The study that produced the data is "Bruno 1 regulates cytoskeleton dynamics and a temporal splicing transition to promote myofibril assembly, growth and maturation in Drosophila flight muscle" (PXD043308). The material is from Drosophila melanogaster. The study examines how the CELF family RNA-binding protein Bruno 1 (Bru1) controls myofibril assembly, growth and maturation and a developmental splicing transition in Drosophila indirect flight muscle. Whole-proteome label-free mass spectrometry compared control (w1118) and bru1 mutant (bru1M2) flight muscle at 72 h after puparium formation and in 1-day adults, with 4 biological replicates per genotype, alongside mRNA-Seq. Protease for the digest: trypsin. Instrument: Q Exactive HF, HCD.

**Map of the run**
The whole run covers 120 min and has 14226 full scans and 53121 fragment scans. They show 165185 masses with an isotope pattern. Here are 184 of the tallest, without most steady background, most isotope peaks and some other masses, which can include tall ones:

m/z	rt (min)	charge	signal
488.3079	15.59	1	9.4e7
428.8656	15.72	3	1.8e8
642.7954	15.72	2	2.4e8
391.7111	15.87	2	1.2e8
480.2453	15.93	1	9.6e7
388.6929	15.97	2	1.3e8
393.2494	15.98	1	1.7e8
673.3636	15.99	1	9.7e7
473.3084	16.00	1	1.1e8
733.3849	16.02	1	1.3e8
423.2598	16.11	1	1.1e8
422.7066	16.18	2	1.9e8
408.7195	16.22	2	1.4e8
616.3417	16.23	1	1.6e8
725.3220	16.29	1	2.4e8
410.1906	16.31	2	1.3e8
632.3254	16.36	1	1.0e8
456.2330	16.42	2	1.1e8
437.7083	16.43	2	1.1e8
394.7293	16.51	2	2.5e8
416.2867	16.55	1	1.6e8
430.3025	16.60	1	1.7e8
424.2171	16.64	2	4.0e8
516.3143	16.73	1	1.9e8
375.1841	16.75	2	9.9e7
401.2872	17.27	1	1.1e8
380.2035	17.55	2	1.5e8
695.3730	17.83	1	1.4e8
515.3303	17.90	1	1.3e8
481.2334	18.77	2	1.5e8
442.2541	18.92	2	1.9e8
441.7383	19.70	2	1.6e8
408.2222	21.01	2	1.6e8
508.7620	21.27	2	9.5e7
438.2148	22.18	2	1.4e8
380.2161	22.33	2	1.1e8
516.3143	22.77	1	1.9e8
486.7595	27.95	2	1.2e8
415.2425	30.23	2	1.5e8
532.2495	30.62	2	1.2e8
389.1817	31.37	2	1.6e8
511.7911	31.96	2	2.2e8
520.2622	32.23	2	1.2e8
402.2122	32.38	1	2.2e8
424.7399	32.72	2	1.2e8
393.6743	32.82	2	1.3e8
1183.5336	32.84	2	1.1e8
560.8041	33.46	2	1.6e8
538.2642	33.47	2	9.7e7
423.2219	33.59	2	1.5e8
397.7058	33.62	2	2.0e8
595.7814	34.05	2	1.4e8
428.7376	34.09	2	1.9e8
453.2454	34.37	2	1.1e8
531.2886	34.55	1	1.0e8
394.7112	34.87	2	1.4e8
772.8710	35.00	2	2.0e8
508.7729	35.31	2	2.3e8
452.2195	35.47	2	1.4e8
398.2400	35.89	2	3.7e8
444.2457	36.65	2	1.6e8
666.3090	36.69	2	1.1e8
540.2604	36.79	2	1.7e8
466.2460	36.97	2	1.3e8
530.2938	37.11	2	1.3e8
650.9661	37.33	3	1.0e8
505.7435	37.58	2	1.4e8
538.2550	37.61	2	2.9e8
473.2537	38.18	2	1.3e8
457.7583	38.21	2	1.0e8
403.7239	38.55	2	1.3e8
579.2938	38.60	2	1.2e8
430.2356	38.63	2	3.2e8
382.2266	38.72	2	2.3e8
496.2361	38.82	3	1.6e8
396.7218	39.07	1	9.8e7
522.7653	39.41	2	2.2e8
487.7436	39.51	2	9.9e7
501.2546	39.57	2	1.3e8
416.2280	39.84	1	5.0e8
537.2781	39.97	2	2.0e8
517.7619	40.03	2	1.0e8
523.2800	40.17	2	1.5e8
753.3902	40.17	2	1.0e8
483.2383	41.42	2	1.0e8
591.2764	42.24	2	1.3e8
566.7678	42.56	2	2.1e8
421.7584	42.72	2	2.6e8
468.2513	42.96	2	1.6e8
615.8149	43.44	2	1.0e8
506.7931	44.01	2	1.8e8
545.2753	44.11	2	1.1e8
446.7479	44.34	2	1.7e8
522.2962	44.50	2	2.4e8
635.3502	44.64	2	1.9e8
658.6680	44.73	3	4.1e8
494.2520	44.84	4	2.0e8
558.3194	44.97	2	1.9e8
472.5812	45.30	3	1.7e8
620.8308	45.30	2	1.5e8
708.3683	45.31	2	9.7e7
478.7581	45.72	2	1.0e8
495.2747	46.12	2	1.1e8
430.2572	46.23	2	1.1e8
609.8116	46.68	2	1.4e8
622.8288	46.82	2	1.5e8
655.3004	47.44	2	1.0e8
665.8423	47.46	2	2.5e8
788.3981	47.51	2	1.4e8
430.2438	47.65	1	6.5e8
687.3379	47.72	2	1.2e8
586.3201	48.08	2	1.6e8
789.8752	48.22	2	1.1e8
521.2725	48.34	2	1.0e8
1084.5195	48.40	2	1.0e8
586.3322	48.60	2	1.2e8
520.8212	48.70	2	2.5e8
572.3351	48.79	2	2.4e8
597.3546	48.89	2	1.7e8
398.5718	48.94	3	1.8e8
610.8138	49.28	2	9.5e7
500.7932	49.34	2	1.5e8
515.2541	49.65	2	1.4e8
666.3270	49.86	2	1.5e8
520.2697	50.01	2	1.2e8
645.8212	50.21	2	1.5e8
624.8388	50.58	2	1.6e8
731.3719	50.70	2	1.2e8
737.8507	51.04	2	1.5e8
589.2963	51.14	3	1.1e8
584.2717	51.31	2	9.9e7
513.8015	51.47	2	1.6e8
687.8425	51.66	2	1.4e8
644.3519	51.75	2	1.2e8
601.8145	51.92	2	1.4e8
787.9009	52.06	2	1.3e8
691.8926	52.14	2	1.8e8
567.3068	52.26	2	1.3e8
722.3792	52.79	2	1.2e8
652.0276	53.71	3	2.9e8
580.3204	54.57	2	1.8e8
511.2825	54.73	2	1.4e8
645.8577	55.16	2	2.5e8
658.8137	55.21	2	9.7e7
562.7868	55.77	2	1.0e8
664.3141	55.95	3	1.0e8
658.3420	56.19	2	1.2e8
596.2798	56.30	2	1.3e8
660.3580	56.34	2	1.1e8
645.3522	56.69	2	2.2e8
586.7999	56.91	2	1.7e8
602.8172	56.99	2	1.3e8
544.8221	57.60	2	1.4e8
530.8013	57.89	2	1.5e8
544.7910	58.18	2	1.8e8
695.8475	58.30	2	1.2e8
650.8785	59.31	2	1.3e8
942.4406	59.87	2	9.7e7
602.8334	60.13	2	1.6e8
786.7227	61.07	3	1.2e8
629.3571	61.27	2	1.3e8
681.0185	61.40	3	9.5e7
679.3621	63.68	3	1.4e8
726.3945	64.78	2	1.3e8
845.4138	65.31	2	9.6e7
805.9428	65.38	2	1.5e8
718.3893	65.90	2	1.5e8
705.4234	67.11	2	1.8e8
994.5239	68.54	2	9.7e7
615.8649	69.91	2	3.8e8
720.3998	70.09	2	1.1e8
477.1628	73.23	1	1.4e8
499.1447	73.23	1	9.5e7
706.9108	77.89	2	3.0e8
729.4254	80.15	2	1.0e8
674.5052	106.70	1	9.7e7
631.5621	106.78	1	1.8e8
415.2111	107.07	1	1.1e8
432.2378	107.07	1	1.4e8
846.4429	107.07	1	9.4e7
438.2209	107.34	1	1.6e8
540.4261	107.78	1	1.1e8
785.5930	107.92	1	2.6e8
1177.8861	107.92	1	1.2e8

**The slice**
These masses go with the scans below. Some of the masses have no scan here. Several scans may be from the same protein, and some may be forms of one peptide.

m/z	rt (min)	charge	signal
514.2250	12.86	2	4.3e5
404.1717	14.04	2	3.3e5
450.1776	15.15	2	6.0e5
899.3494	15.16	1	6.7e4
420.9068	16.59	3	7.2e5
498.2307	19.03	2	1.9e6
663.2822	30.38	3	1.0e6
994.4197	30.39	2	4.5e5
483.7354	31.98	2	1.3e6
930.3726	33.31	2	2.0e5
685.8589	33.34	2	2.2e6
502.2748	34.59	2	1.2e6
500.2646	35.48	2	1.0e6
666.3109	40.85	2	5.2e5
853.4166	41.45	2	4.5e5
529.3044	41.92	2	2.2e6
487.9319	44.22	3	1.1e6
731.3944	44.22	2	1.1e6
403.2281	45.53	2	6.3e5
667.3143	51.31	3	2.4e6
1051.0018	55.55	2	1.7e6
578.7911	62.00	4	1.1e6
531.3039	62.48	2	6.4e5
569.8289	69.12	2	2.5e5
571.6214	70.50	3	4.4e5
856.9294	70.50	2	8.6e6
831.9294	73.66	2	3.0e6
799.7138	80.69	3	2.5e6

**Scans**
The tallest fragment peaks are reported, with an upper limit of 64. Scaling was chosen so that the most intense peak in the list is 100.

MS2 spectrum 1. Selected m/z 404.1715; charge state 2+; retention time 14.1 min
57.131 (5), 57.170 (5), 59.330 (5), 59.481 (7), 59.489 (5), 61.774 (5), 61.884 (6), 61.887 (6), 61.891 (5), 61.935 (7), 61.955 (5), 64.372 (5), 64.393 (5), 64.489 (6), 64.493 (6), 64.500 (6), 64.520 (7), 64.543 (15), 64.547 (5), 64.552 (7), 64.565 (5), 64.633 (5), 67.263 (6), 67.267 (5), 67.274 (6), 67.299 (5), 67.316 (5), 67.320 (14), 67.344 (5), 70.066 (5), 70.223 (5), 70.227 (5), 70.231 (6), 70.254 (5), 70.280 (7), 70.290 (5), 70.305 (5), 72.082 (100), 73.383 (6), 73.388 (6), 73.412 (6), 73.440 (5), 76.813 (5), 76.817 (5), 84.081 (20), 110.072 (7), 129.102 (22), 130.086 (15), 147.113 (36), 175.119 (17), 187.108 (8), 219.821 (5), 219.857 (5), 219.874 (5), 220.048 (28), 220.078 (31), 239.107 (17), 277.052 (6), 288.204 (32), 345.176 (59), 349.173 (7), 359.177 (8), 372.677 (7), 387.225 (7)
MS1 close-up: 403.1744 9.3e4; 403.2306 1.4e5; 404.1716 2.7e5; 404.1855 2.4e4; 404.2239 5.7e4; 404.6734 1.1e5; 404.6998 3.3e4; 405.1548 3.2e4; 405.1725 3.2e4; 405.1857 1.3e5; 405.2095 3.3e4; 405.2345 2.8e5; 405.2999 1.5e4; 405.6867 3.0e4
Assignments: none
Peptide candidates: no confident match

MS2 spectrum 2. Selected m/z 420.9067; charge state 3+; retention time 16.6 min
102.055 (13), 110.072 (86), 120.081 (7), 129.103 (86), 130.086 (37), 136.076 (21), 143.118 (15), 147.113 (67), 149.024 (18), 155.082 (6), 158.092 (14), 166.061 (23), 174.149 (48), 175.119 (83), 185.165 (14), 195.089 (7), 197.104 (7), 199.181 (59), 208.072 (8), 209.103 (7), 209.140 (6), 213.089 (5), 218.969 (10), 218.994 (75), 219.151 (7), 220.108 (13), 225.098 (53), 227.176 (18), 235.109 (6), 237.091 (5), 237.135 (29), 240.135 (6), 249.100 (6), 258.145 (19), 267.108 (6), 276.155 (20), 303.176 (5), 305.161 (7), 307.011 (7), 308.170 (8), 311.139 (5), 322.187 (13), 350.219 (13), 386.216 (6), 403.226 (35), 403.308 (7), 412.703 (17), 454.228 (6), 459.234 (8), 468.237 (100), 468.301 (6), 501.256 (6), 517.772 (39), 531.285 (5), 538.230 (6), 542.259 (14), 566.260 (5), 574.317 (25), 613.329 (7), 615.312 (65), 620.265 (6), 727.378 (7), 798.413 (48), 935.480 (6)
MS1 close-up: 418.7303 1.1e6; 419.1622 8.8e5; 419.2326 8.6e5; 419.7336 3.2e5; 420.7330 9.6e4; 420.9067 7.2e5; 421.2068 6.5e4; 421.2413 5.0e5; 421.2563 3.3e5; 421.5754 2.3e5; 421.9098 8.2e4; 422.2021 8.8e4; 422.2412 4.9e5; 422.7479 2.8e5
Assignments:
m/z 102.055: E immonium
m/z 110.072: H immonium
m/z 129.103: y1-18
m/z 130.086: y1-17
m/z 147.113: y1
m/z 199.181: a2
m/z 227.176: b2
m/z 258.145: y2-18
m/z 276.155: y2
m/z 308.170: int(VHA)
m/z 350.219: int(LVH)
m/z 459.234: y7-18(2+)
m/z 468.237: y7(2+)
m/z 517.772: y8(2+)
m/z 542.259: y4
m/z 574.317: y9(2+)
m/z 727.378: y5
m/z 798.413: y6
m/z 935.480: y7
Peptide candidates:
1. LLVHAK[Carbamidomethyl]HEEK	75%
Source protein: LD37169p (dHspB8, Q9VWG1), if the peptide is right

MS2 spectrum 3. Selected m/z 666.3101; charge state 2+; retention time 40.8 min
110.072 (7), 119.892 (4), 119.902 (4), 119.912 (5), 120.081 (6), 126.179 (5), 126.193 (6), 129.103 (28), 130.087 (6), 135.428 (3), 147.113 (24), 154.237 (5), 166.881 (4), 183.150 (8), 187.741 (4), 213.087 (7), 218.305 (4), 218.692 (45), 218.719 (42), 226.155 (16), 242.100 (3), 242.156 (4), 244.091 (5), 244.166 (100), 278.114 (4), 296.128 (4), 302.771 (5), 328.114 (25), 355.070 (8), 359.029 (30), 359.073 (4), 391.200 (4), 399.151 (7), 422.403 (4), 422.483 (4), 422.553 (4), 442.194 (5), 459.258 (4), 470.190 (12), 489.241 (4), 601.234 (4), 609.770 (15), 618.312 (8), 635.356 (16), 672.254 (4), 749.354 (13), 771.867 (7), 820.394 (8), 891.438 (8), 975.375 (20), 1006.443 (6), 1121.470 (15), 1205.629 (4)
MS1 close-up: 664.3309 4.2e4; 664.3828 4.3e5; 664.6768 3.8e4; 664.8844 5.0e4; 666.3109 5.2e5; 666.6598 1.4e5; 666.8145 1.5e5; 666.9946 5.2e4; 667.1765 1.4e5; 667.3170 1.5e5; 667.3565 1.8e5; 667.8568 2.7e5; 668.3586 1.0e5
Assignments:
m/z 129.103: y1-18
m/z 130.087: y1-17
m/z 147.113: y1
m/z 183.150: a2
m/z 226.155: y2-18
m/z 244.166: y2
m/z 328.114: int(PDD)
m/z 399.151: int(PDDA)
m/z 470.190: int(PDDAA)
m/z 601.234: int(PDDAAM)
m/z 609.770: y12(2+)
m/z 618.312: y6
m/z 749.354: y7
m/z 820.394: y8
m/z 891.438: y9
m/z 1006.443: y10
m/z 1121.470: y11
Peptide candidates:
1. IPDDAAMATSDPK	99%
Source protein: AT07585p (cg12493, Q9VZ88)

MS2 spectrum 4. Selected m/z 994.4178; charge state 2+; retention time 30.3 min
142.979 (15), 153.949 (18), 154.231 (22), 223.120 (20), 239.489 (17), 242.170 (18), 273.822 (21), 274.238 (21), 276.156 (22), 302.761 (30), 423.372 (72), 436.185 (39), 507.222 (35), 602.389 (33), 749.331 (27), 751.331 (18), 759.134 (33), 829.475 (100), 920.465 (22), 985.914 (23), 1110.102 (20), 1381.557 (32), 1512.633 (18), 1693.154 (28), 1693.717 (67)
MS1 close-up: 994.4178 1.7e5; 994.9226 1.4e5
Assignments:
m/z 276.156: y2
m/z 436.185: y3
m/z 507.222: y4
m/z 749.331: y7
m/z 751.331: b7
m/z 985.914: precursor-17(2+)
m/z 1381.557: y14
Peptide candidates:
1. KYDAEGSSENSAGNAAC[Carbamidomethyl]EK	90%
Source protein: AT07585p (cg12493, Q9VZ88)

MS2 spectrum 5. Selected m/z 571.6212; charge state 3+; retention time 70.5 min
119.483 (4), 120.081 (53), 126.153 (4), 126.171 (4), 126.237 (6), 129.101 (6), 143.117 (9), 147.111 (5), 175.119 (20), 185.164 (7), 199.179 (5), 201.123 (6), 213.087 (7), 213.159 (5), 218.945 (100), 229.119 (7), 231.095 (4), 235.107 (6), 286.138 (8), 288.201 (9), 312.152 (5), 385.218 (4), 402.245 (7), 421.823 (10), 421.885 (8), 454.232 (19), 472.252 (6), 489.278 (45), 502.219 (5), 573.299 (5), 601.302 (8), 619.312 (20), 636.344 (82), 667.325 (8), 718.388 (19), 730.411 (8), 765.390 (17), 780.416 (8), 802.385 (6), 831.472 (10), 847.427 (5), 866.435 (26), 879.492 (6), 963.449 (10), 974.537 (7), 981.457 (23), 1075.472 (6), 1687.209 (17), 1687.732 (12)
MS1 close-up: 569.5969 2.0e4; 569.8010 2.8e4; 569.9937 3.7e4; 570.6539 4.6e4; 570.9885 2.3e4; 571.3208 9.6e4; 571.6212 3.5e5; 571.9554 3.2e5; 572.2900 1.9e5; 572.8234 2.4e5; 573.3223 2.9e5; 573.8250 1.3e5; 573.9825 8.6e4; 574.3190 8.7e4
Assignments:
m/z 120.081: F immonium
m/z 143.117: a2
m/z 175.119: y1
m/z 185.164: int(VI-28)
m/z 201.123: int(ID-28)
m/z 213.087: int(TE-18)
m/z 213.159: int(VI)
m/z 229.119: int(ID)
m/z 231.095: int(TE)
m/z 235.107: int(FS)
m/z 286.138: b3
m/z 288.201: y2
m/z 385.218: y3-17
m/z 402.245: y3
m/z 472.252: y4-17
m/z 489.278: y4
m/z 601.302: b6-18
m/z 619.312: b6
m/z 636.344: y5
m/z 765.390: y6
m/z 847.427: b8
m/z 866.435: y7
m/z 963.449: y8-18
m/z 981.457: y8
Peptide candidates:
1. LGDFSVIDTEFSNIR	99%
Source protein: LD37169p (dHspB8, Q9VWG1)

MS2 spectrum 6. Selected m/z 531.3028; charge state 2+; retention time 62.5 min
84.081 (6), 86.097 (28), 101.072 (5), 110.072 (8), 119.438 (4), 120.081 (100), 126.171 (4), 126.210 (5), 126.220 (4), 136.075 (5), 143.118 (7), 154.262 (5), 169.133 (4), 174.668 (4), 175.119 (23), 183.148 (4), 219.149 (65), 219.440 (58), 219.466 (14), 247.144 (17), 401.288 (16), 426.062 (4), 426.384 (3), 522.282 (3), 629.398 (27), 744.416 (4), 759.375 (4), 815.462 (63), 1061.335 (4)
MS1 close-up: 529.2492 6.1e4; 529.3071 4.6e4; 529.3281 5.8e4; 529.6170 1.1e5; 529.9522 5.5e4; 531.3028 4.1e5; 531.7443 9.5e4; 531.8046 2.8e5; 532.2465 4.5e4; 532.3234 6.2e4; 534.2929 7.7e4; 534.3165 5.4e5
Assignments:
m/z 86.097: L/I immonium
m/z 120.081: F immonium
m/z 175.119: y1
m/z 219.149: a2
m/z 247.144: b2
m/z 401.288: y3
m/z 629.398: y5
m/z 815.462: y7
Peptide candidates:
1. FVADLDLIR	99%
Source protein: [Pyruvate dehydrogenase (acetyl-transferring)] kinase, mitochondrial (Pdk, P91622)

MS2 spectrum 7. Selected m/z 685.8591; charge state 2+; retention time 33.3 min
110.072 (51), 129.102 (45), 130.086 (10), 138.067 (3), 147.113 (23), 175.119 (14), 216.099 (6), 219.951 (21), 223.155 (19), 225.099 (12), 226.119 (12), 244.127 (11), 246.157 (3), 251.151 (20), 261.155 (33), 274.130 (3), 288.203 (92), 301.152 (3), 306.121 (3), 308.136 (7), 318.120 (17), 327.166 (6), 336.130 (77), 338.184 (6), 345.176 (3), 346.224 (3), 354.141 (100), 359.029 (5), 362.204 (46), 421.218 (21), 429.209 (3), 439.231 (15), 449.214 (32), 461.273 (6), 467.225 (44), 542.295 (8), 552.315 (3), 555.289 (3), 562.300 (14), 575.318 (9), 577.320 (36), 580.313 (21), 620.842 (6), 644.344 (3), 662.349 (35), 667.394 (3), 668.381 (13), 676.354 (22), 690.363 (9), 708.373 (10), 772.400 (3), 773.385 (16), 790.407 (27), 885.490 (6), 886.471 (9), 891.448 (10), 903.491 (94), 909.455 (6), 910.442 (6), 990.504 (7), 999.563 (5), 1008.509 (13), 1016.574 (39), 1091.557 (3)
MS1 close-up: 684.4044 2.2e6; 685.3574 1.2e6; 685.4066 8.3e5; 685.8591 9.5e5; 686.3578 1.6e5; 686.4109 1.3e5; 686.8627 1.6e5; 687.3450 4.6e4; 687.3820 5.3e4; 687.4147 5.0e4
Assignments: none
Peptide candidates: not identified
Some peaks fit a peptide that may have been co-isolated: ESHILQSNVTNK/2 at m/z 685.36, with y1 147.113, y2 261.155, b3 354.141, y3 362.204, y4 461.273, b4 467.225, y5 575.318, b5 580.313, y6 662.349, y7 790.407, y8 903.491, b9 1008.509, y9 1016.574

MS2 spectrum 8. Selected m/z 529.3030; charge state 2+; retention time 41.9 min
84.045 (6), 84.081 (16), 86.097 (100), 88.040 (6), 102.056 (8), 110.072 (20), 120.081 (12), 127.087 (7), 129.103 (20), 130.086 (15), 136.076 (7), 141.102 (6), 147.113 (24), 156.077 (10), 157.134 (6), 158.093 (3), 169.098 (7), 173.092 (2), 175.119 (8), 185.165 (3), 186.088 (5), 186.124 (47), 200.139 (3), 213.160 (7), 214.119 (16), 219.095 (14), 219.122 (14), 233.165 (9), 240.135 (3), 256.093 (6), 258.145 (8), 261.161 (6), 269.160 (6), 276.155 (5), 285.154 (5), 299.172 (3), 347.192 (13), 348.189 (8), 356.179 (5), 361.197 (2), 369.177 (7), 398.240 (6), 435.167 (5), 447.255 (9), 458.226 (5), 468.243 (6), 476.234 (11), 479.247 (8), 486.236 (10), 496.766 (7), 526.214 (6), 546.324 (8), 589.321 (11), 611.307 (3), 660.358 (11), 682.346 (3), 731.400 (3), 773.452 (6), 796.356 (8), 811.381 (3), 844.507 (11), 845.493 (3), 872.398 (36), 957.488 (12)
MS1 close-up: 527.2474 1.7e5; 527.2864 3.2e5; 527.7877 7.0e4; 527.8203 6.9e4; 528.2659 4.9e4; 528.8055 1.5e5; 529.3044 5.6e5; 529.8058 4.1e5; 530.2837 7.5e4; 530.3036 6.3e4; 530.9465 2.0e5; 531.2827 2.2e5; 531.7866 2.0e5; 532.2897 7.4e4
Assignments:
m/z 84.081: K-17 immonium
m/z 86.097: L/I immonium
m/z 129.103: y1-18
m/z 130.086: y1-17
m/z 147.113: y1
m/z 186.124: a2
m/z 214.119: b2
m/z 285.154: b3
m/z 299.172: int(ANI)
m/z 348.189: y3
m/z 398.240: int(VANI)
m/z 447.255: y4
m/z 546.324: y5
m/z 773.452: y7
Peptide candidates:
1. NVANIVVNSK	95%
Source protein: AT07585p (cg12493, Q9VZ88)

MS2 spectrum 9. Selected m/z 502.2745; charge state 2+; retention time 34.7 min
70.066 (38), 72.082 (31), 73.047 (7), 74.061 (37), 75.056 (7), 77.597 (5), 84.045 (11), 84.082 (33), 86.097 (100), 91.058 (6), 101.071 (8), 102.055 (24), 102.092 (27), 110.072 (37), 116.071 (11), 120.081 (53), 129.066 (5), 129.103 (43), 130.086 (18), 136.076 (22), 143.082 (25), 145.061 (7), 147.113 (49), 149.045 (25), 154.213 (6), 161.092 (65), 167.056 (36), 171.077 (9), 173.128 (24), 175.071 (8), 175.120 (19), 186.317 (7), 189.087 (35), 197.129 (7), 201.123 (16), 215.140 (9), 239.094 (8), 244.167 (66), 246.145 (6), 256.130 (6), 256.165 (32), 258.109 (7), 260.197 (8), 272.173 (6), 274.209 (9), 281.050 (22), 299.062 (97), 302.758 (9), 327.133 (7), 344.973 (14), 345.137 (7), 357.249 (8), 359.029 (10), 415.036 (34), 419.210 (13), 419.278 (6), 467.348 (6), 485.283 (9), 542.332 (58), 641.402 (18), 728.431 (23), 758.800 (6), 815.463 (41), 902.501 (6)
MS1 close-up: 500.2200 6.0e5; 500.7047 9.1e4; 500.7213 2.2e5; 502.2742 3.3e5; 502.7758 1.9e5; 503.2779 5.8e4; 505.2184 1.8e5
Assignments:
m/z 70.066: P immonium
m/z 72.082: V immonium
m/z 74.061: a1
m/z 84.045: Q-17 immonium
m/z 84.082: K-17 immonium
m/z 86.097: L/I immonium
m/z 101.071: Q immonium
m/z 129.103: y1-18
m/z 130.086: y1-17
m/z 147.113: y1
m/z 161.092: a2
m/z 171.077: b2-18
m/z 175.071: int(SS)
m/z 189.087: b2
m/z 244.167: y2
m/z 258.109: b3-18
m/z 345.137: b4-18
m/z 357.249: y3
m/z 542.332: y5
m/z 641.402: y6
m/z 728.431: y7
m/z 815.463: y8
m/z 902.501: y9
Peptide candidates:
1. TSSSVGQLPK	99%
Source protein: AT07585p (cg12493, Q9VZ88)

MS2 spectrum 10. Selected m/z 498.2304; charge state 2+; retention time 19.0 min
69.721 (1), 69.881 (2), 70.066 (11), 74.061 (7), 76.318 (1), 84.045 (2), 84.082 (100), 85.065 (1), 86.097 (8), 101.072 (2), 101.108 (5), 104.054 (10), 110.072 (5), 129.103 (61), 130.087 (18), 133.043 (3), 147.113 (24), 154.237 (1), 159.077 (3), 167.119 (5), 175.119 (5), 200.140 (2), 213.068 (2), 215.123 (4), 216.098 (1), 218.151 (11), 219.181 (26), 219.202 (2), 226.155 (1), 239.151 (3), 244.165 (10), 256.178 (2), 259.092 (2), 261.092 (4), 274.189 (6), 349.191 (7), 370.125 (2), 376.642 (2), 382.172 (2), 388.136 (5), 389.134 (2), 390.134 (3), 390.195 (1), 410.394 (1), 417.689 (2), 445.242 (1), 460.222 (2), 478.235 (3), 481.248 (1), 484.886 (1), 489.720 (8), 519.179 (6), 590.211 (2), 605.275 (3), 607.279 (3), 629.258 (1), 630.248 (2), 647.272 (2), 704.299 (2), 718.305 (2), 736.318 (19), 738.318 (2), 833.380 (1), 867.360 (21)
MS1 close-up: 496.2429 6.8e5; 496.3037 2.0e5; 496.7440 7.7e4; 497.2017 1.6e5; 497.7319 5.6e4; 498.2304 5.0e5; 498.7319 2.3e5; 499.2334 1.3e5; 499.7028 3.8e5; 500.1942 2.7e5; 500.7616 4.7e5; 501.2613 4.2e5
Assignments:
m/z 84.045: E-18 immonium
m/z 84.082: K-17 immonium
m/z 101.108: a1
m/z 104.054: M immonium
m/z 129.103: y1-18
m/z 130.087: y1-17
m/z 147.113: y1
m/z 200.140: y2-18
m/z 218.151: y2
m/z 349.191: y3
m/z 370.125: int(EEE-18)
m/z 388.136: int(EEE)
m/z 390.134: int(MEE)
m/z 460.222: y4-18
m/z 478.235: y4
m/z 489.720: precursor-17(2+)
m/z 519.179: int(MEEE)
m/z 607.279: y5
m/z 629.258: b5-18
m/z 630.248: b5-17
m/z 647.272: b5
m/z 718.305: y6-18
m/z 736.318: y6
m/z 867.360: y7
Peptide candidates:
1. KMEEEMAK	99%
Source protein: LD37169p (dHspB8, Q9VWG1)

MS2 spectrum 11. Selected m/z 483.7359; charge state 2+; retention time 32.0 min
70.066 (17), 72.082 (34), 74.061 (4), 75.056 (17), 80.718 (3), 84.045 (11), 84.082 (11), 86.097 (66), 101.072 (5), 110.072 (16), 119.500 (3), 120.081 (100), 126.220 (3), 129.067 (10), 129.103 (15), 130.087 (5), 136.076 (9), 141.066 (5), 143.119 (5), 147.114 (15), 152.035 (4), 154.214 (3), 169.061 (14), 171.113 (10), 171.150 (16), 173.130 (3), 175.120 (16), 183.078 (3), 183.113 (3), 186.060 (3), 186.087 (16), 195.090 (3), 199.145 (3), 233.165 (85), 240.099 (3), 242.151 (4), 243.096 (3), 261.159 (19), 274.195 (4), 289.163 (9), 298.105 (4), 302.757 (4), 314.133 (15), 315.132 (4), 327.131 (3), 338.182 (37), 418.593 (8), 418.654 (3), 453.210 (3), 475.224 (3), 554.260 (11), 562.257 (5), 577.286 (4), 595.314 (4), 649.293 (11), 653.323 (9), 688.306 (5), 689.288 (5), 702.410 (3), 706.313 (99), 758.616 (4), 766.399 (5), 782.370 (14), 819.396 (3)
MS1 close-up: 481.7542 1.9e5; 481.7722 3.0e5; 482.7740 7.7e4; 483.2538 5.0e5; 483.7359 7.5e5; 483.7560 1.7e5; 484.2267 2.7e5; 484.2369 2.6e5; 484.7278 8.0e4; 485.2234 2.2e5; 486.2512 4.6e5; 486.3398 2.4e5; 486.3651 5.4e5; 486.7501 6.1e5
Assignments:
m/z 84.045: E-18 immonium
m/z 86.097: L/I immonium
m/z 120.081: F immonium
m/z 143.119: int(LG-28)
m/z 171.113: int(LG)
m/z 175.120: y1
m/z 233.165: a2
m/z 261.159: b2
m/z 289.163: y2
m/z 475.224: y4
m/z 562.257: y5
m/z 649.293: y6
m/z 688.306: y7-18
m/z 689.288: y7-17
m/z 706.313: y7
m/z 819.396: y8
Peptide candidates:
1. FLGSSGENR	99%
Source protein: AT07585p (cg12493, Q9VZ88)
Looks chimeric with: GQEVTDYR/2 at m/z 484.23, with b2 186.087, b3 315.132, y2 338.182, y3 453.210, y4 554.260, y5 653.323, y6 782.370

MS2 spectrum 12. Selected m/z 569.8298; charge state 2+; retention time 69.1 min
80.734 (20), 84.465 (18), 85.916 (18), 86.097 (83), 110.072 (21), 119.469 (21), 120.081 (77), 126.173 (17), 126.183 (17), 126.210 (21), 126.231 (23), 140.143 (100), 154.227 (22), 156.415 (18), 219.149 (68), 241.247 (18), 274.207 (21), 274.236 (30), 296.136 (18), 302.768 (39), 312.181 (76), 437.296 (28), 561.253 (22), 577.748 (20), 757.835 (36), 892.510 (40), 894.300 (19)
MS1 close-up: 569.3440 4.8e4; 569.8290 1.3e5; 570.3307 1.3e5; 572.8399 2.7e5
Assignments: none
Peptide candidates: not identified

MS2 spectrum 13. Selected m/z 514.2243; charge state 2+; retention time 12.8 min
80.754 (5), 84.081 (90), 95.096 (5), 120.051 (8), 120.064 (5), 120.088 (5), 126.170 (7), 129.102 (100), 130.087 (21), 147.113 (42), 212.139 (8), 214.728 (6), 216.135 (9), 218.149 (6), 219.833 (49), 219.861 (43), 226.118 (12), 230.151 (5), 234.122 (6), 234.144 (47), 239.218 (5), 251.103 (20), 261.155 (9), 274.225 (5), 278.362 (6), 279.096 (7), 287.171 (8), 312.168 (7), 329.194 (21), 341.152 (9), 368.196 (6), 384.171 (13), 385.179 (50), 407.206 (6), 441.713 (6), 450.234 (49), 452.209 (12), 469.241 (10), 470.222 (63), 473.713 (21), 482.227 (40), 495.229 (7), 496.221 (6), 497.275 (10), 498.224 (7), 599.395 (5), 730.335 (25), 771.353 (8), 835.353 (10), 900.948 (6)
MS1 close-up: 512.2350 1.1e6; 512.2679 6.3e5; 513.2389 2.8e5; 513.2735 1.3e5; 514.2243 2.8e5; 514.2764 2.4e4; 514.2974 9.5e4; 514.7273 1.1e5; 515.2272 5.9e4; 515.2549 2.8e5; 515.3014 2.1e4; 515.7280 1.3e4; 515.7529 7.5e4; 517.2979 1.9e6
Assignments:
m/z 84.081: K-17 immonium
m/z 129.102: y1-18
m/z 130.087: y1-17
m/z 147.113: y1
m/z 212.139: b2-64
m/z 218.149: y2
m/z 470.222: b4-64
m/z 482.227: precursor-64(2+)
m/z 835.353: y7-64
Peptide candidates:
1. KM[Oxidation]EEEM[Oxidation]AK	90%
Source protein: LD37169p (dHspB8, Q9VWG1)

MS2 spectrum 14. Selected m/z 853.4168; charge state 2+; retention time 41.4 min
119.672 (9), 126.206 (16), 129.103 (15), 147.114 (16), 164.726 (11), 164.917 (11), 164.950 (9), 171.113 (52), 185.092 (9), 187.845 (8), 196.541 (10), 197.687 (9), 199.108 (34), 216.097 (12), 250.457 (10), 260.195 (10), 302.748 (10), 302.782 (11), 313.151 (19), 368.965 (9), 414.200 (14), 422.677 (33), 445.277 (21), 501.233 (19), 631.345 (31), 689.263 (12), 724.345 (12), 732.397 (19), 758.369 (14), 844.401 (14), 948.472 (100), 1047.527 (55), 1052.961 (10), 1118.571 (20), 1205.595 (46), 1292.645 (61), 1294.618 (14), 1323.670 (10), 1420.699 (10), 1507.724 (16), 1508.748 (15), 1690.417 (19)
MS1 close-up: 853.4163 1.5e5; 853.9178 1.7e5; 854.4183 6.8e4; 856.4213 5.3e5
Assignments:
m/z 129.103: y1-18
m/z 147.114: y1
m/z 171.113: a2
m/z 185.092: int(PS)
m/z 199.108: b2
m/z 216.097: int(SQ)
m/z 260.195: y2
m/z 313.151: int(PSQ)
m/z 414.200: b4
m/z 445.277: y4
m/z 501.233: b5
m/z 631.345: y6
m/z 732.397: y7
m/z 758.369: b8
m/z 844.401: precursor-18(2+)
m/z 948.472: y9
m/z 1047.527: y10
m/z 1118.571: y11
m/z 1205.595: y12
m/z 1292.645: y13
m/z 1420.699: y14
m/z 1507.724: y15
Peptide candidates:
1. TPSQSSAVSETGENALK	99%
Source protein: Vesicle transport protein USE1 (Use1, Q9VSU7)

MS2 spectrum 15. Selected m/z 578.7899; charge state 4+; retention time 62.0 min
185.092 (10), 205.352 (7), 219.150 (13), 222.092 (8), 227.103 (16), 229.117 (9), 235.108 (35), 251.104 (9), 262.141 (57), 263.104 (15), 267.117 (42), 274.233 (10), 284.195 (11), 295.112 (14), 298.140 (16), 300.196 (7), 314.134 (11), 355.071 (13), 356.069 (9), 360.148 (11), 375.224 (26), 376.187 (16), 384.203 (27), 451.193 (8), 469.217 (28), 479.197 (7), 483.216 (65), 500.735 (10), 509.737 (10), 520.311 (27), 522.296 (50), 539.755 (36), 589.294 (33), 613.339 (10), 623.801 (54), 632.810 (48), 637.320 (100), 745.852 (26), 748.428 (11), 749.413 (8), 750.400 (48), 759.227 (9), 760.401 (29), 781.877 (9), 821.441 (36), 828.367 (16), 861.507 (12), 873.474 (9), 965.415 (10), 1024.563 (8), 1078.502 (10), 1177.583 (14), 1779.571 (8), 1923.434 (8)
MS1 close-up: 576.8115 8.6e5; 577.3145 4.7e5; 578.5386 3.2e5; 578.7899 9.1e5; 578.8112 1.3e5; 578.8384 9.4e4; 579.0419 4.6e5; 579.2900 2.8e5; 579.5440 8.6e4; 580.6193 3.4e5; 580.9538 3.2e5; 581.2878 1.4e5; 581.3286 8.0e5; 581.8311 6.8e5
Assignments: none
Peptide candidates: no confident match

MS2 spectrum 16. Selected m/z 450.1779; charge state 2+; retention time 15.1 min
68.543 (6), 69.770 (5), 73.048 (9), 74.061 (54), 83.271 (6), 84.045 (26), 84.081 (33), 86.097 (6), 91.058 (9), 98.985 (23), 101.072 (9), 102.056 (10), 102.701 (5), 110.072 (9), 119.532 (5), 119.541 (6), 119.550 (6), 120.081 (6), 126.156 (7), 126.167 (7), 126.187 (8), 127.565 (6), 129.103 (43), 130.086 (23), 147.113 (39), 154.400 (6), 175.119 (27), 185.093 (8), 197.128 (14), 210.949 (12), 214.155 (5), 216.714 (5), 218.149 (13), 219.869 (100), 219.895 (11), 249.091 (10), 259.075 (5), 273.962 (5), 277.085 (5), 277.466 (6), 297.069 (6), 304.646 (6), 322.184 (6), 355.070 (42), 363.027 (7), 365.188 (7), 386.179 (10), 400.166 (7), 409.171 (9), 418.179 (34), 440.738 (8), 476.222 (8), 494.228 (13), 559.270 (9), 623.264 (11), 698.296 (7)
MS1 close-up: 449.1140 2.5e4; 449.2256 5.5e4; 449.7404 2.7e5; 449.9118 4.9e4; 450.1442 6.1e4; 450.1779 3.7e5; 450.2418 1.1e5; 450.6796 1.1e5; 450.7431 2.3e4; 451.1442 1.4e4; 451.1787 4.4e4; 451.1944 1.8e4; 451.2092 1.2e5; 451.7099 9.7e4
Assignments:
m/z 84.045: E-18 immonium
m/z 84.081: K-17 immonium
m/z 102.056: E immonium
m/z 129.103: y1-18
m/z 130.086: y1-17
m/z 147.113: y1
m/z 218.149: y2
m/z 249.091: a2
m/z 259.075: b2-18
m/z 277.085: b2
m/z 365.188: y3
m/z 418.179: precursor-64(2+)
m/z 476.222: y4-18
m/z 494.228: y4
m/z 559.270: y5-64
m/z 623.264: y5
Peptide candidates:
1. M[Oxidation]EEEM[Oxidation]AK	99%
Source protein: LD37169p (dHspB8, Q9VWG1)

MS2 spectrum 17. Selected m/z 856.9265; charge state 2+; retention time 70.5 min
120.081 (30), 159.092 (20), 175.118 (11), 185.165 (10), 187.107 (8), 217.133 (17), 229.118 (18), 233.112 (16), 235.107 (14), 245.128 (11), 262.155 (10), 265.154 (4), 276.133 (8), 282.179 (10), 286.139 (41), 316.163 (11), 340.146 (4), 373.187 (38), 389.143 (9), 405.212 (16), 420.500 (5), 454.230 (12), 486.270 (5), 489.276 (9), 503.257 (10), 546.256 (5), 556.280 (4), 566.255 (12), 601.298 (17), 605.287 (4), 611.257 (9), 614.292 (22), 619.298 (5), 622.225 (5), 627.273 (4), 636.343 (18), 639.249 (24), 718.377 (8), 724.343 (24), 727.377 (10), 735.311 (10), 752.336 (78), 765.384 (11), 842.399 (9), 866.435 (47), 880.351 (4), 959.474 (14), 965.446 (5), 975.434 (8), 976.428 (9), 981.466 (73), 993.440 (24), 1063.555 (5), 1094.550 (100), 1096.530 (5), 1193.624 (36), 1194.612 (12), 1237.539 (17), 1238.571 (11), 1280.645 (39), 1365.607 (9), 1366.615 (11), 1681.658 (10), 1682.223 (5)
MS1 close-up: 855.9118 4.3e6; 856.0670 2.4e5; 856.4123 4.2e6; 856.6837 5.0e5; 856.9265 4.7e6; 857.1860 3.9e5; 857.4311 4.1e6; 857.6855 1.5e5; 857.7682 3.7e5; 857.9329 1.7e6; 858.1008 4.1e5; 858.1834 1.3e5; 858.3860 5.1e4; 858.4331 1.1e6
The same neutral mass as scan 5, in a different charge state and at about the same time. The peaks in common include that scan's b3, b6, y1, y4, y5, y6, y7 and y8.
Assignments:
m/z 120.081: F immonium
m/z 175.118: y1
m/z 187.107: int(SV)
m/z 229.118: int(ID)
m/z 235.107: int(FS)
m/z 286.139: b3
m/z 489.276: y4
m/z 601.298: b6-18
m/z 619.298: b6
m/z 636.343: y5
m/z 765.384: y6
m/z 866.435: y7
m/z 981.466: y8
m/z 1094.550: y9
m/z 1193.624: y10
m/z 1280.645: y11
Peptide candidates:
1. LGDFSVIDTEFSNIR	99%
Source protein: LD37169p (dHspB8, Q9VWG1)

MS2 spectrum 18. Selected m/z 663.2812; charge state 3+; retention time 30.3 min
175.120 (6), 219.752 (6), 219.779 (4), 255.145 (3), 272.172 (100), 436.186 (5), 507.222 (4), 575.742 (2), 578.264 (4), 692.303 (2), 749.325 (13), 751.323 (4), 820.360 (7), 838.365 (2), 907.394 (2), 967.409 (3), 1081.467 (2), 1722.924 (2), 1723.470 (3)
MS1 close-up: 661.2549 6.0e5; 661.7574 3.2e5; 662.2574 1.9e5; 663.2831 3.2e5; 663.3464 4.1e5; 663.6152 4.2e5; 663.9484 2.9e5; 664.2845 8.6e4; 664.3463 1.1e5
The same neutral mass as scan 4, at another charge and at about the same time. Recurring here: that scan's b7, y3, y4 and y7.
Assignments:
m/z 436.186: y3
m/z 507.222: y4
m/z 575.742: y11(2+)
m/z 578.264: y5
m/z 692.303: y6
m/z 749.325: y7
m/z 751.323: b7
m/z 820.360: y8
m/z 838.365: b8
m/z 907.394: y9
m/z 967.409: b9
Peptide candidates:
1. KYDAEGSSENSAGNAAC[Carbamidomethyl]EK	99%
Source protein: AT07585p (cg12493, Q9VZ88)

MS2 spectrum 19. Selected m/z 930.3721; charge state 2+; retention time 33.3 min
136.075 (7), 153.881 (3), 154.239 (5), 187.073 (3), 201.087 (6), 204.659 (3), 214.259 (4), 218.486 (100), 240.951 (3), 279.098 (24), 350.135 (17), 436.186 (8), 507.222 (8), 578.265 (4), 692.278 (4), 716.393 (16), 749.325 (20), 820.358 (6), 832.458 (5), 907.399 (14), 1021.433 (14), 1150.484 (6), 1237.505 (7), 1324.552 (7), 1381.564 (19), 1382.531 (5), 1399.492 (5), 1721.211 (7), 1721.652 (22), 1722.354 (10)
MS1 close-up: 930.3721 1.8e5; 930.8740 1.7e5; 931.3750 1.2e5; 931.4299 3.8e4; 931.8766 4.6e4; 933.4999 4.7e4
Compared with scan 4, the neutral mass is about 128.09 Da lighter. The peaks in common include that scan's y3, y4, y7 and y14.
Assignments:
m/z 136.075: Y immonium
m/z 187.073: int(DA)
m/z 201.087: int(AE)
m/z 279.098: b2
m/z 350.135: b3
m/z 436.186: y3
m/z 507.222: y4
m/z 578.265: y5
m/z 749.325: y7
m/z 820.358: y8
m/z 907.399: y9
m/z 1021.433: y10
m/z 1150.484: y11
m/z 1237.505: y12
m/z 1324.552: y13
m/z 1381.564: y14
Peptide candidates:
1. YDAEGSSENSAGNAAC[Carbamidomethyl]EK	99%
Source protein: AT07585p (cg12493, Q9VZ88)

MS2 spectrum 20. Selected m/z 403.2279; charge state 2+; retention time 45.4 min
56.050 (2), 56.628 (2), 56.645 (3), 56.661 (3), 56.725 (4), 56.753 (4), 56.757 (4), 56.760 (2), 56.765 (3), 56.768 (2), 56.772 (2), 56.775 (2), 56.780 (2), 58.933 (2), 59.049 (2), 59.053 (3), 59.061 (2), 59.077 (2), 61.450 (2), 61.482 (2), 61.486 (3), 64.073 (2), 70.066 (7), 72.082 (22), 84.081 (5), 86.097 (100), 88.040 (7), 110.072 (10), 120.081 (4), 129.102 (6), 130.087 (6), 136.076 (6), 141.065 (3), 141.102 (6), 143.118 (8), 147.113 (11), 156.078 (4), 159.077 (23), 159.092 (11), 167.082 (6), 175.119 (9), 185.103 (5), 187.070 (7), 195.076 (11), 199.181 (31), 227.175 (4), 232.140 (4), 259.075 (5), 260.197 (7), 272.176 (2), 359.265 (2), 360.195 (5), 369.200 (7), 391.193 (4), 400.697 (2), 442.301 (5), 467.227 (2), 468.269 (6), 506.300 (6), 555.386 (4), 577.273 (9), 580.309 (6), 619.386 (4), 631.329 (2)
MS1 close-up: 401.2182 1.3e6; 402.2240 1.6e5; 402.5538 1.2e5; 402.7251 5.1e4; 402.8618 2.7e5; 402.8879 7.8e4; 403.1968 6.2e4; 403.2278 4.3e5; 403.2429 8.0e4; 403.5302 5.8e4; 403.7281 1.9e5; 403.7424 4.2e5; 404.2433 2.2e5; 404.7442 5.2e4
Assignments:
m/z 72.082: V immonium
m/z 84.081: K-17 immonium
m/z 86.097: L/I immonium
m/z 88.040: a1
m/z 129.102: y1-18
m/z 130.087: y1-17
m/z 147.113: y1
m/z 159.077: a2
m/z 187.070: b2
m/z 260.197: y2
m/z 359.265: y3
m/z 360.195: int(LM[Oxidation]V)
m/z 442.301: y4-64
m/z 506.300: y4
m/z 555.386: y5-64
m/z 619.386: y5
Peptide candidates:
1. DALM[Oxidation]VLK	99%
Source protein: AT07585p (cg12493, Q9VZ88)

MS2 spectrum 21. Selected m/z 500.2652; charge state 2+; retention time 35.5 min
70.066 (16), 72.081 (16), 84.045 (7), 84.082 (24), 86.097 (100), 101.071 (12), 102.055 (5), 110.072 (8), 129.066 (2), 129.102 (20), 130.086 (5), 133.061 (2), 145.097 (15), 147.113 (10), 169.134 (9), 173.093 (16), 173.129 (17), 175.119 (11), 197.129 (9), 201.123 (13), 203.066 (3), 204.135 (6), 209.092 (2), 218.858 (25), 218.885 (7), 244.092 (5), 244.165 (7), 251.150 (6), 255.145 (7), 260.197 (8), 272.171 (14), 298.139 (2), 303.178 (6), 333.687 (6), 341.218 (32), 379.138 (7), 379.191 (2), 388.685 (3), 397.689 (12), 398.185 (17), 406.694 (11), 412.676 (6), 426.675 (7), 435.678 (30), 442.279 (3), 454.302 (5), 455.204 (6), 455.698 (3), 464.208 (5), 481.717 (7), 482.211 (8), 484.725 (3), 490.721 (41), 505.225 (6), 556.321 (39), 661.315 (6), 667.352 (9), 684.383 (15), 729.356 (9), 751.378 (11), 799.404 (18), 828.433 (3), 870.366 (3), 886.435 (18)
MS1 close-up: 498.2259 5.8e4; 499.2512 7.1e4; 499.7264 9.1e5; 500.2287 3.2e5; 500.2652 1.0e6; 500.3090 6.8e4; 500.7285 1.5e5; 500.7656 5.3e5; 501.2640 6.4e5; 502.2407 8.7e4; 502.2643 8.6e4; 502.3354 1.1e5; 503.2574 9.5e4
Assignments:
m/z 70.066: P immonium
m/z 84.045: Q-17 immonium
m/z 86.097: L/I immonium
m/z 101.071: Q immonium
m/z 173.129: a2
m/z 175.119: y1
m/z 201.123: b2
m/z 255.145: y2-17
m/z 272.171: y2
m/z 298.139: b3-18
m/z 442.279: y4
m/z 556.321: y6
m/z 667.352: y7-17
m/z 684.383: y7
m/z 799.404: y8
m/z 886.435: y9
Peptide candidates:
1. ISDQGGGIPR	99%
Source protein: [Pyruvate dehydrogenase (acetyl-transferring)] kinase, mitochondrial (Pdk, P91622)
Looks chimeric with: TAVC[Carbamidomethyl]DIPPK/2 at m/z 500.76, with y1 147.113, b2 173.093, y2 244.165, y3 341.218, y4 454.302, y6 729.356, y7 828.433

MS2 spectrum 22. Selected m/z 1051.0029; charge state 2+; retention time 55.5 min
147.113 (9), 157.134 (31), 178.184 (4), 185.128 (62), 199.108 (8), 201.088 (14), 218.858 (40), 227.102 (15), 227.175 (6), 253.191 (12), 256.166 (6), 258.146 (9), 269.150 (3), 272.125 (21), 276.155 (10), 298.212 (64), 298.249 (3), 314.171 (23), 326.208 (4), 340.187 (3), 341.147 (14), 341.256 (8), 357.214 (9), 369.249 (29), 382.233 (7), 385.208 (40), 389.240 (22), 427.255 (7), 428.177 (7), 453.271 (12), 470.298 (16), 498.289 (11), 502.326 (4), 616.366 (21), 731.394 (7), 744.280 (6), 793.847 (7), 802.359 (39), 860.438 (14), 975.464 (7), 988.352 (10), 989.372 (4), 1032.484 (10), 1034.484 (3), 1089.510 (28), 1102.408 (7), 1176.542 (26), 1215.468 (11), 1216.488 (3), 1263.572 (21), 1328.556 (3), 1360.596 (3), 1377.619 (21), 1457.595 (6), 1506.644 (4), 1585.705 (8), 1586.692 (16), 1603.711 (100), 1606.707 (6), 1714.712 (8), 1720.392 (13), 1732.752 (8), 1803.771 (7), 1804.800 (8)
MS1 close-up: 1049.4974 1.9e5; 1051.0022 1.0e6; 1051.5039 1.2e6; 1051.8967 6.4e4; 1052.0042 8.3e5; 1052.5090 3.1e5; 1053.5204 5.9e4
Assignments:
m/z 147.113: y1
m/z 157.134: a2
m/z 185.128: b2
m/z 199.108: int(EP-28)
m/z 201.088: int(AE)
m/z 227.102: int(EP)
m/z 227.175: int(LL)
m/z 258.146: y2-18
m/z 276.155: y2
m/z 298.212: b3
m/z 314.171: int(LAE)
m/z 341.147: int(PEN)
m/z 341.256: a4
m/z 369.249: b4
m/z 389.240: y3
m/z 427.255: int(LLAE)
m/z 428.177: int(PENS)
m/z 470.298: a5
m/z 498.289: b5
m/z 502.326: y4
m/z 616.366: y5
m/z 731.394: y6
m/z 793.847: y15-17(2+)
m/z 802.359: y15(2+)
m/z 860.438: y7
m/z 975.464: y8
m/z 1032.484: y9
m/z 1089.510: y10
m/z 1176.542: y11
m/z 1263.572: y12
m/z 1360.596: y13-17
m/z 1377.619: y13
m/z 1506.644: y14
m/z 1585.705: y15-18
m/z 1586.692: y15-17
m/z 1603.711: y15
m/z 1732.752: y16
Peptide candidates:
1. ALLAEPENSSGGDEDNILEK	99%
Source protein: AT07585p (cg12493, Q9VZ88)

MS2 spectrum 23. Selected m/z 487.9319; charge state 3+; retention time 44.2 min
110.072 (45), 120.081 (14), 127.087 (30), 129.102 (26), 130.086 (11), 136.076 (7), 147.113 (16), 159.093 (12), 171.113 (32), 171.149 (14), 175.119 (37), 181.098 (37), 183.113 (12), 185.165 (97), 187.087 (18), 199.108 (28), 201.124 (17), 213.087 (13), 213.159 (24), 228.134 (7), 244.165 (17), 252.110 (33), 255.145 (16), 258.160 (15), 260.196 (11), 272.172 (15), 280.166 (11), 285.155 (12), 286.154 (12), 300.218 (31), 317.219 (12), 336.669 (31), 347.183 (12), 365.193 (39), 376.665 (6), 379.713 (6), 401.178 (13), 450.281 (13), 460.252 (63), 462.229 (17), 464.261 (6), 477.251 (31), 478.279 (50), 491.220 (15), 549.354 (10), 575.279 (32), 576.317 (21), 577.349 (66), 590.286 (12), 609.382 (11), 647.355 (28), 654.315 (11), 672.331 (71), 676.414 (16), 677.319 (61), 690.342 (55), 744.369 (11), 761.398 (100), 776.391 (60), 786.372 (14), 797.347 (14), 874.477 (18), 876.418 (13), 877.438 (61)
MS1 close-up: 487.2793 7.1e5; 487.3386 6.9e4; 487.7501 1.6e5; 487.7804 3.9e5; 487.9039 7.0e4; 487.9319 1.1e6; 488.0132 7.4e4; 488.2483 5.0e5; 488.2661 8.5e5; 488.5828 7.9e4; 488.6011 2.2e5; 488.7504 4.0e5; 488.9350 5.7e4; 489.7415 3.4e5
Assignments:
m/z 110.072: H immonium
m/z 175.119: y1
m/z 252.110: b2
m/z 255.145: y2-17
m/z 272.172: y2
m/z 336.669: y6(2+)
m/z 347.183: b3-18
m/z 365.193: b3
m/z 450.281: a4
m/z 460.252: y4
m/z 478.279: b4
m/z 549.354: a5
m/z 575.279: y5
m/z 577.349: b5
m/z 654.315: y6-18
m/z 672.331: y6
m/z 676.414: b6
m/z 786.372: y7
Peptide candidates:
1. HNLIVVNPDTSPR	99%
Source protein: S-formylglutathione hydrolase (CG4390-RB, C6SUZ3)
Looks chimeric with: VLNAVC[Carbamidomethyl]GLK/2 at m/z 487.28, with y1 147.113, b2 213.159, y2 260.196, y3 317.219, y4 477.251, y5 576.317, y6 647.355, y7 761.398, y8 874.477

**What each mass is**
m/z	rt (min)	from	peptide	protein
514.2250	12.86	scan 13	KM[Oxidation]EEEM[Oxidation]AK	dHspB8
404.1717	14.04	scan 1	not assigned	-
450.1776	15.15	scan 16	M[Oxidation]EEEM[Oxidation]AK	dHspB8
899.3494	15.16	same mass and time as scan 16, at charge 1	M[Oxidation]EEEM[Oxidation]AK	dHspB8
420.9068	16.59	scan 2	LLVHAK[Carbamidomethyl]HEEK (uncertain)	dHspB8, if the peptide is right
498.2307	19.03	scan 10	KMEEEMAK	dHspB8
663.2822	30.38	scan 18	KYDAEGSSENSAGNAAC[Carbamidomethyl]EK	AT07585p (Q9VZ88)
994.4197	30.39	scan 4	KYDAEGSSENSAGNAAC[Carbamidomethyl]EK	AT07585p (Q9VZ88)
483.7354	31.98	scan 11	FLGSSGENR	AT07585p (Q9VZ88)
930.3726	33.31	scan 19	YDAEGSSENSAGNAAC[Carbamidomethyl]EK	AT07585p (Q9VZ88)
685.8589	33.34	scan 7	not assigned	-
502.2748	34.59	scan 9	TSSSVGQLPK	AT07585p (Q9VZ88)
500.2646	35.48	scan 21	ISDQGGGIPR	Pdk
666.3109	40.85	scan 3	IPDDAAMATSDPK	AT07585p (Q9VZ88)
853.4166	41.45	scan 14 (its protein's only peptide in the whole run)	TPSQSSAVSETGENALK	Use1 (rests on one peptide)
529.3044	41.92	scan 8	NVANIVVNSK	AT07585p (Q9VZ88)
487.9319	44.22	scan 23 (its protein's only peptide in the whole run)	HNLIVVNPDTSPR	S-formylglutathione hydrolase (C6SUZ3) (rests on one peptide)
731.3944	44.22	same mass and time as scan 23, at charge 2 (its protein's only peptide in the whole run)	HNLIVVNPDTSPR	S-formylglutathione hydrolase (C6SUZ3) (rests on one peptide)
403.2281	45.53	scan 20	DALM[Oxidation]VLK	AT07585p (Q9VZ88)
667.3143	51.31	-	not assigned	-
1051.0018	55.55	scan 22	ALLAEPENSSGGDEDNILEK	AT07585p (Q9VZ88)
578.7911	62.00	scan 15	not assigned	-
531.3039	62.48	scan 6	FVADLDLIR	Pdk
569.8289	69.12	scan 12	not assigned	-
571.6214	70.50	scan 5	LGDFSVIDTEFSNIR	dHspB8
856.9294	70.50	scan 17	LGDFSVIDTEFSNIR	dHspB8
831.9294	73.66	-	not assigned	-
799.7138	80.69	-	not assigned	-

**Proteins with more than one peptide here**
- Scans 3, 4, 8, 9, 11, 18, 19, 20 and 22: 8 peptides of AT07585p (cg12493, Q9VZ88). These scans cover residues 53-65, 96-102, 122-150, 162-181, 213-222 and 244-252 of its 296 residues.
- Scans 5, 10, 13, 16 and 17: 3 peptides of LD37169p (dHspB8, Q9VWG1). These scans cover residues 13-27 and 36-43 of its 183 residues. Scan 2 may belong here too.
- Scans 6 and 21: 2 peptides of [Pyruvate dehydrogenase (acetyl-transferring)] kinase, mitochondrial (Pdk, P91622). These scans cover residues 112-120 and 292-301 of its 413 residues.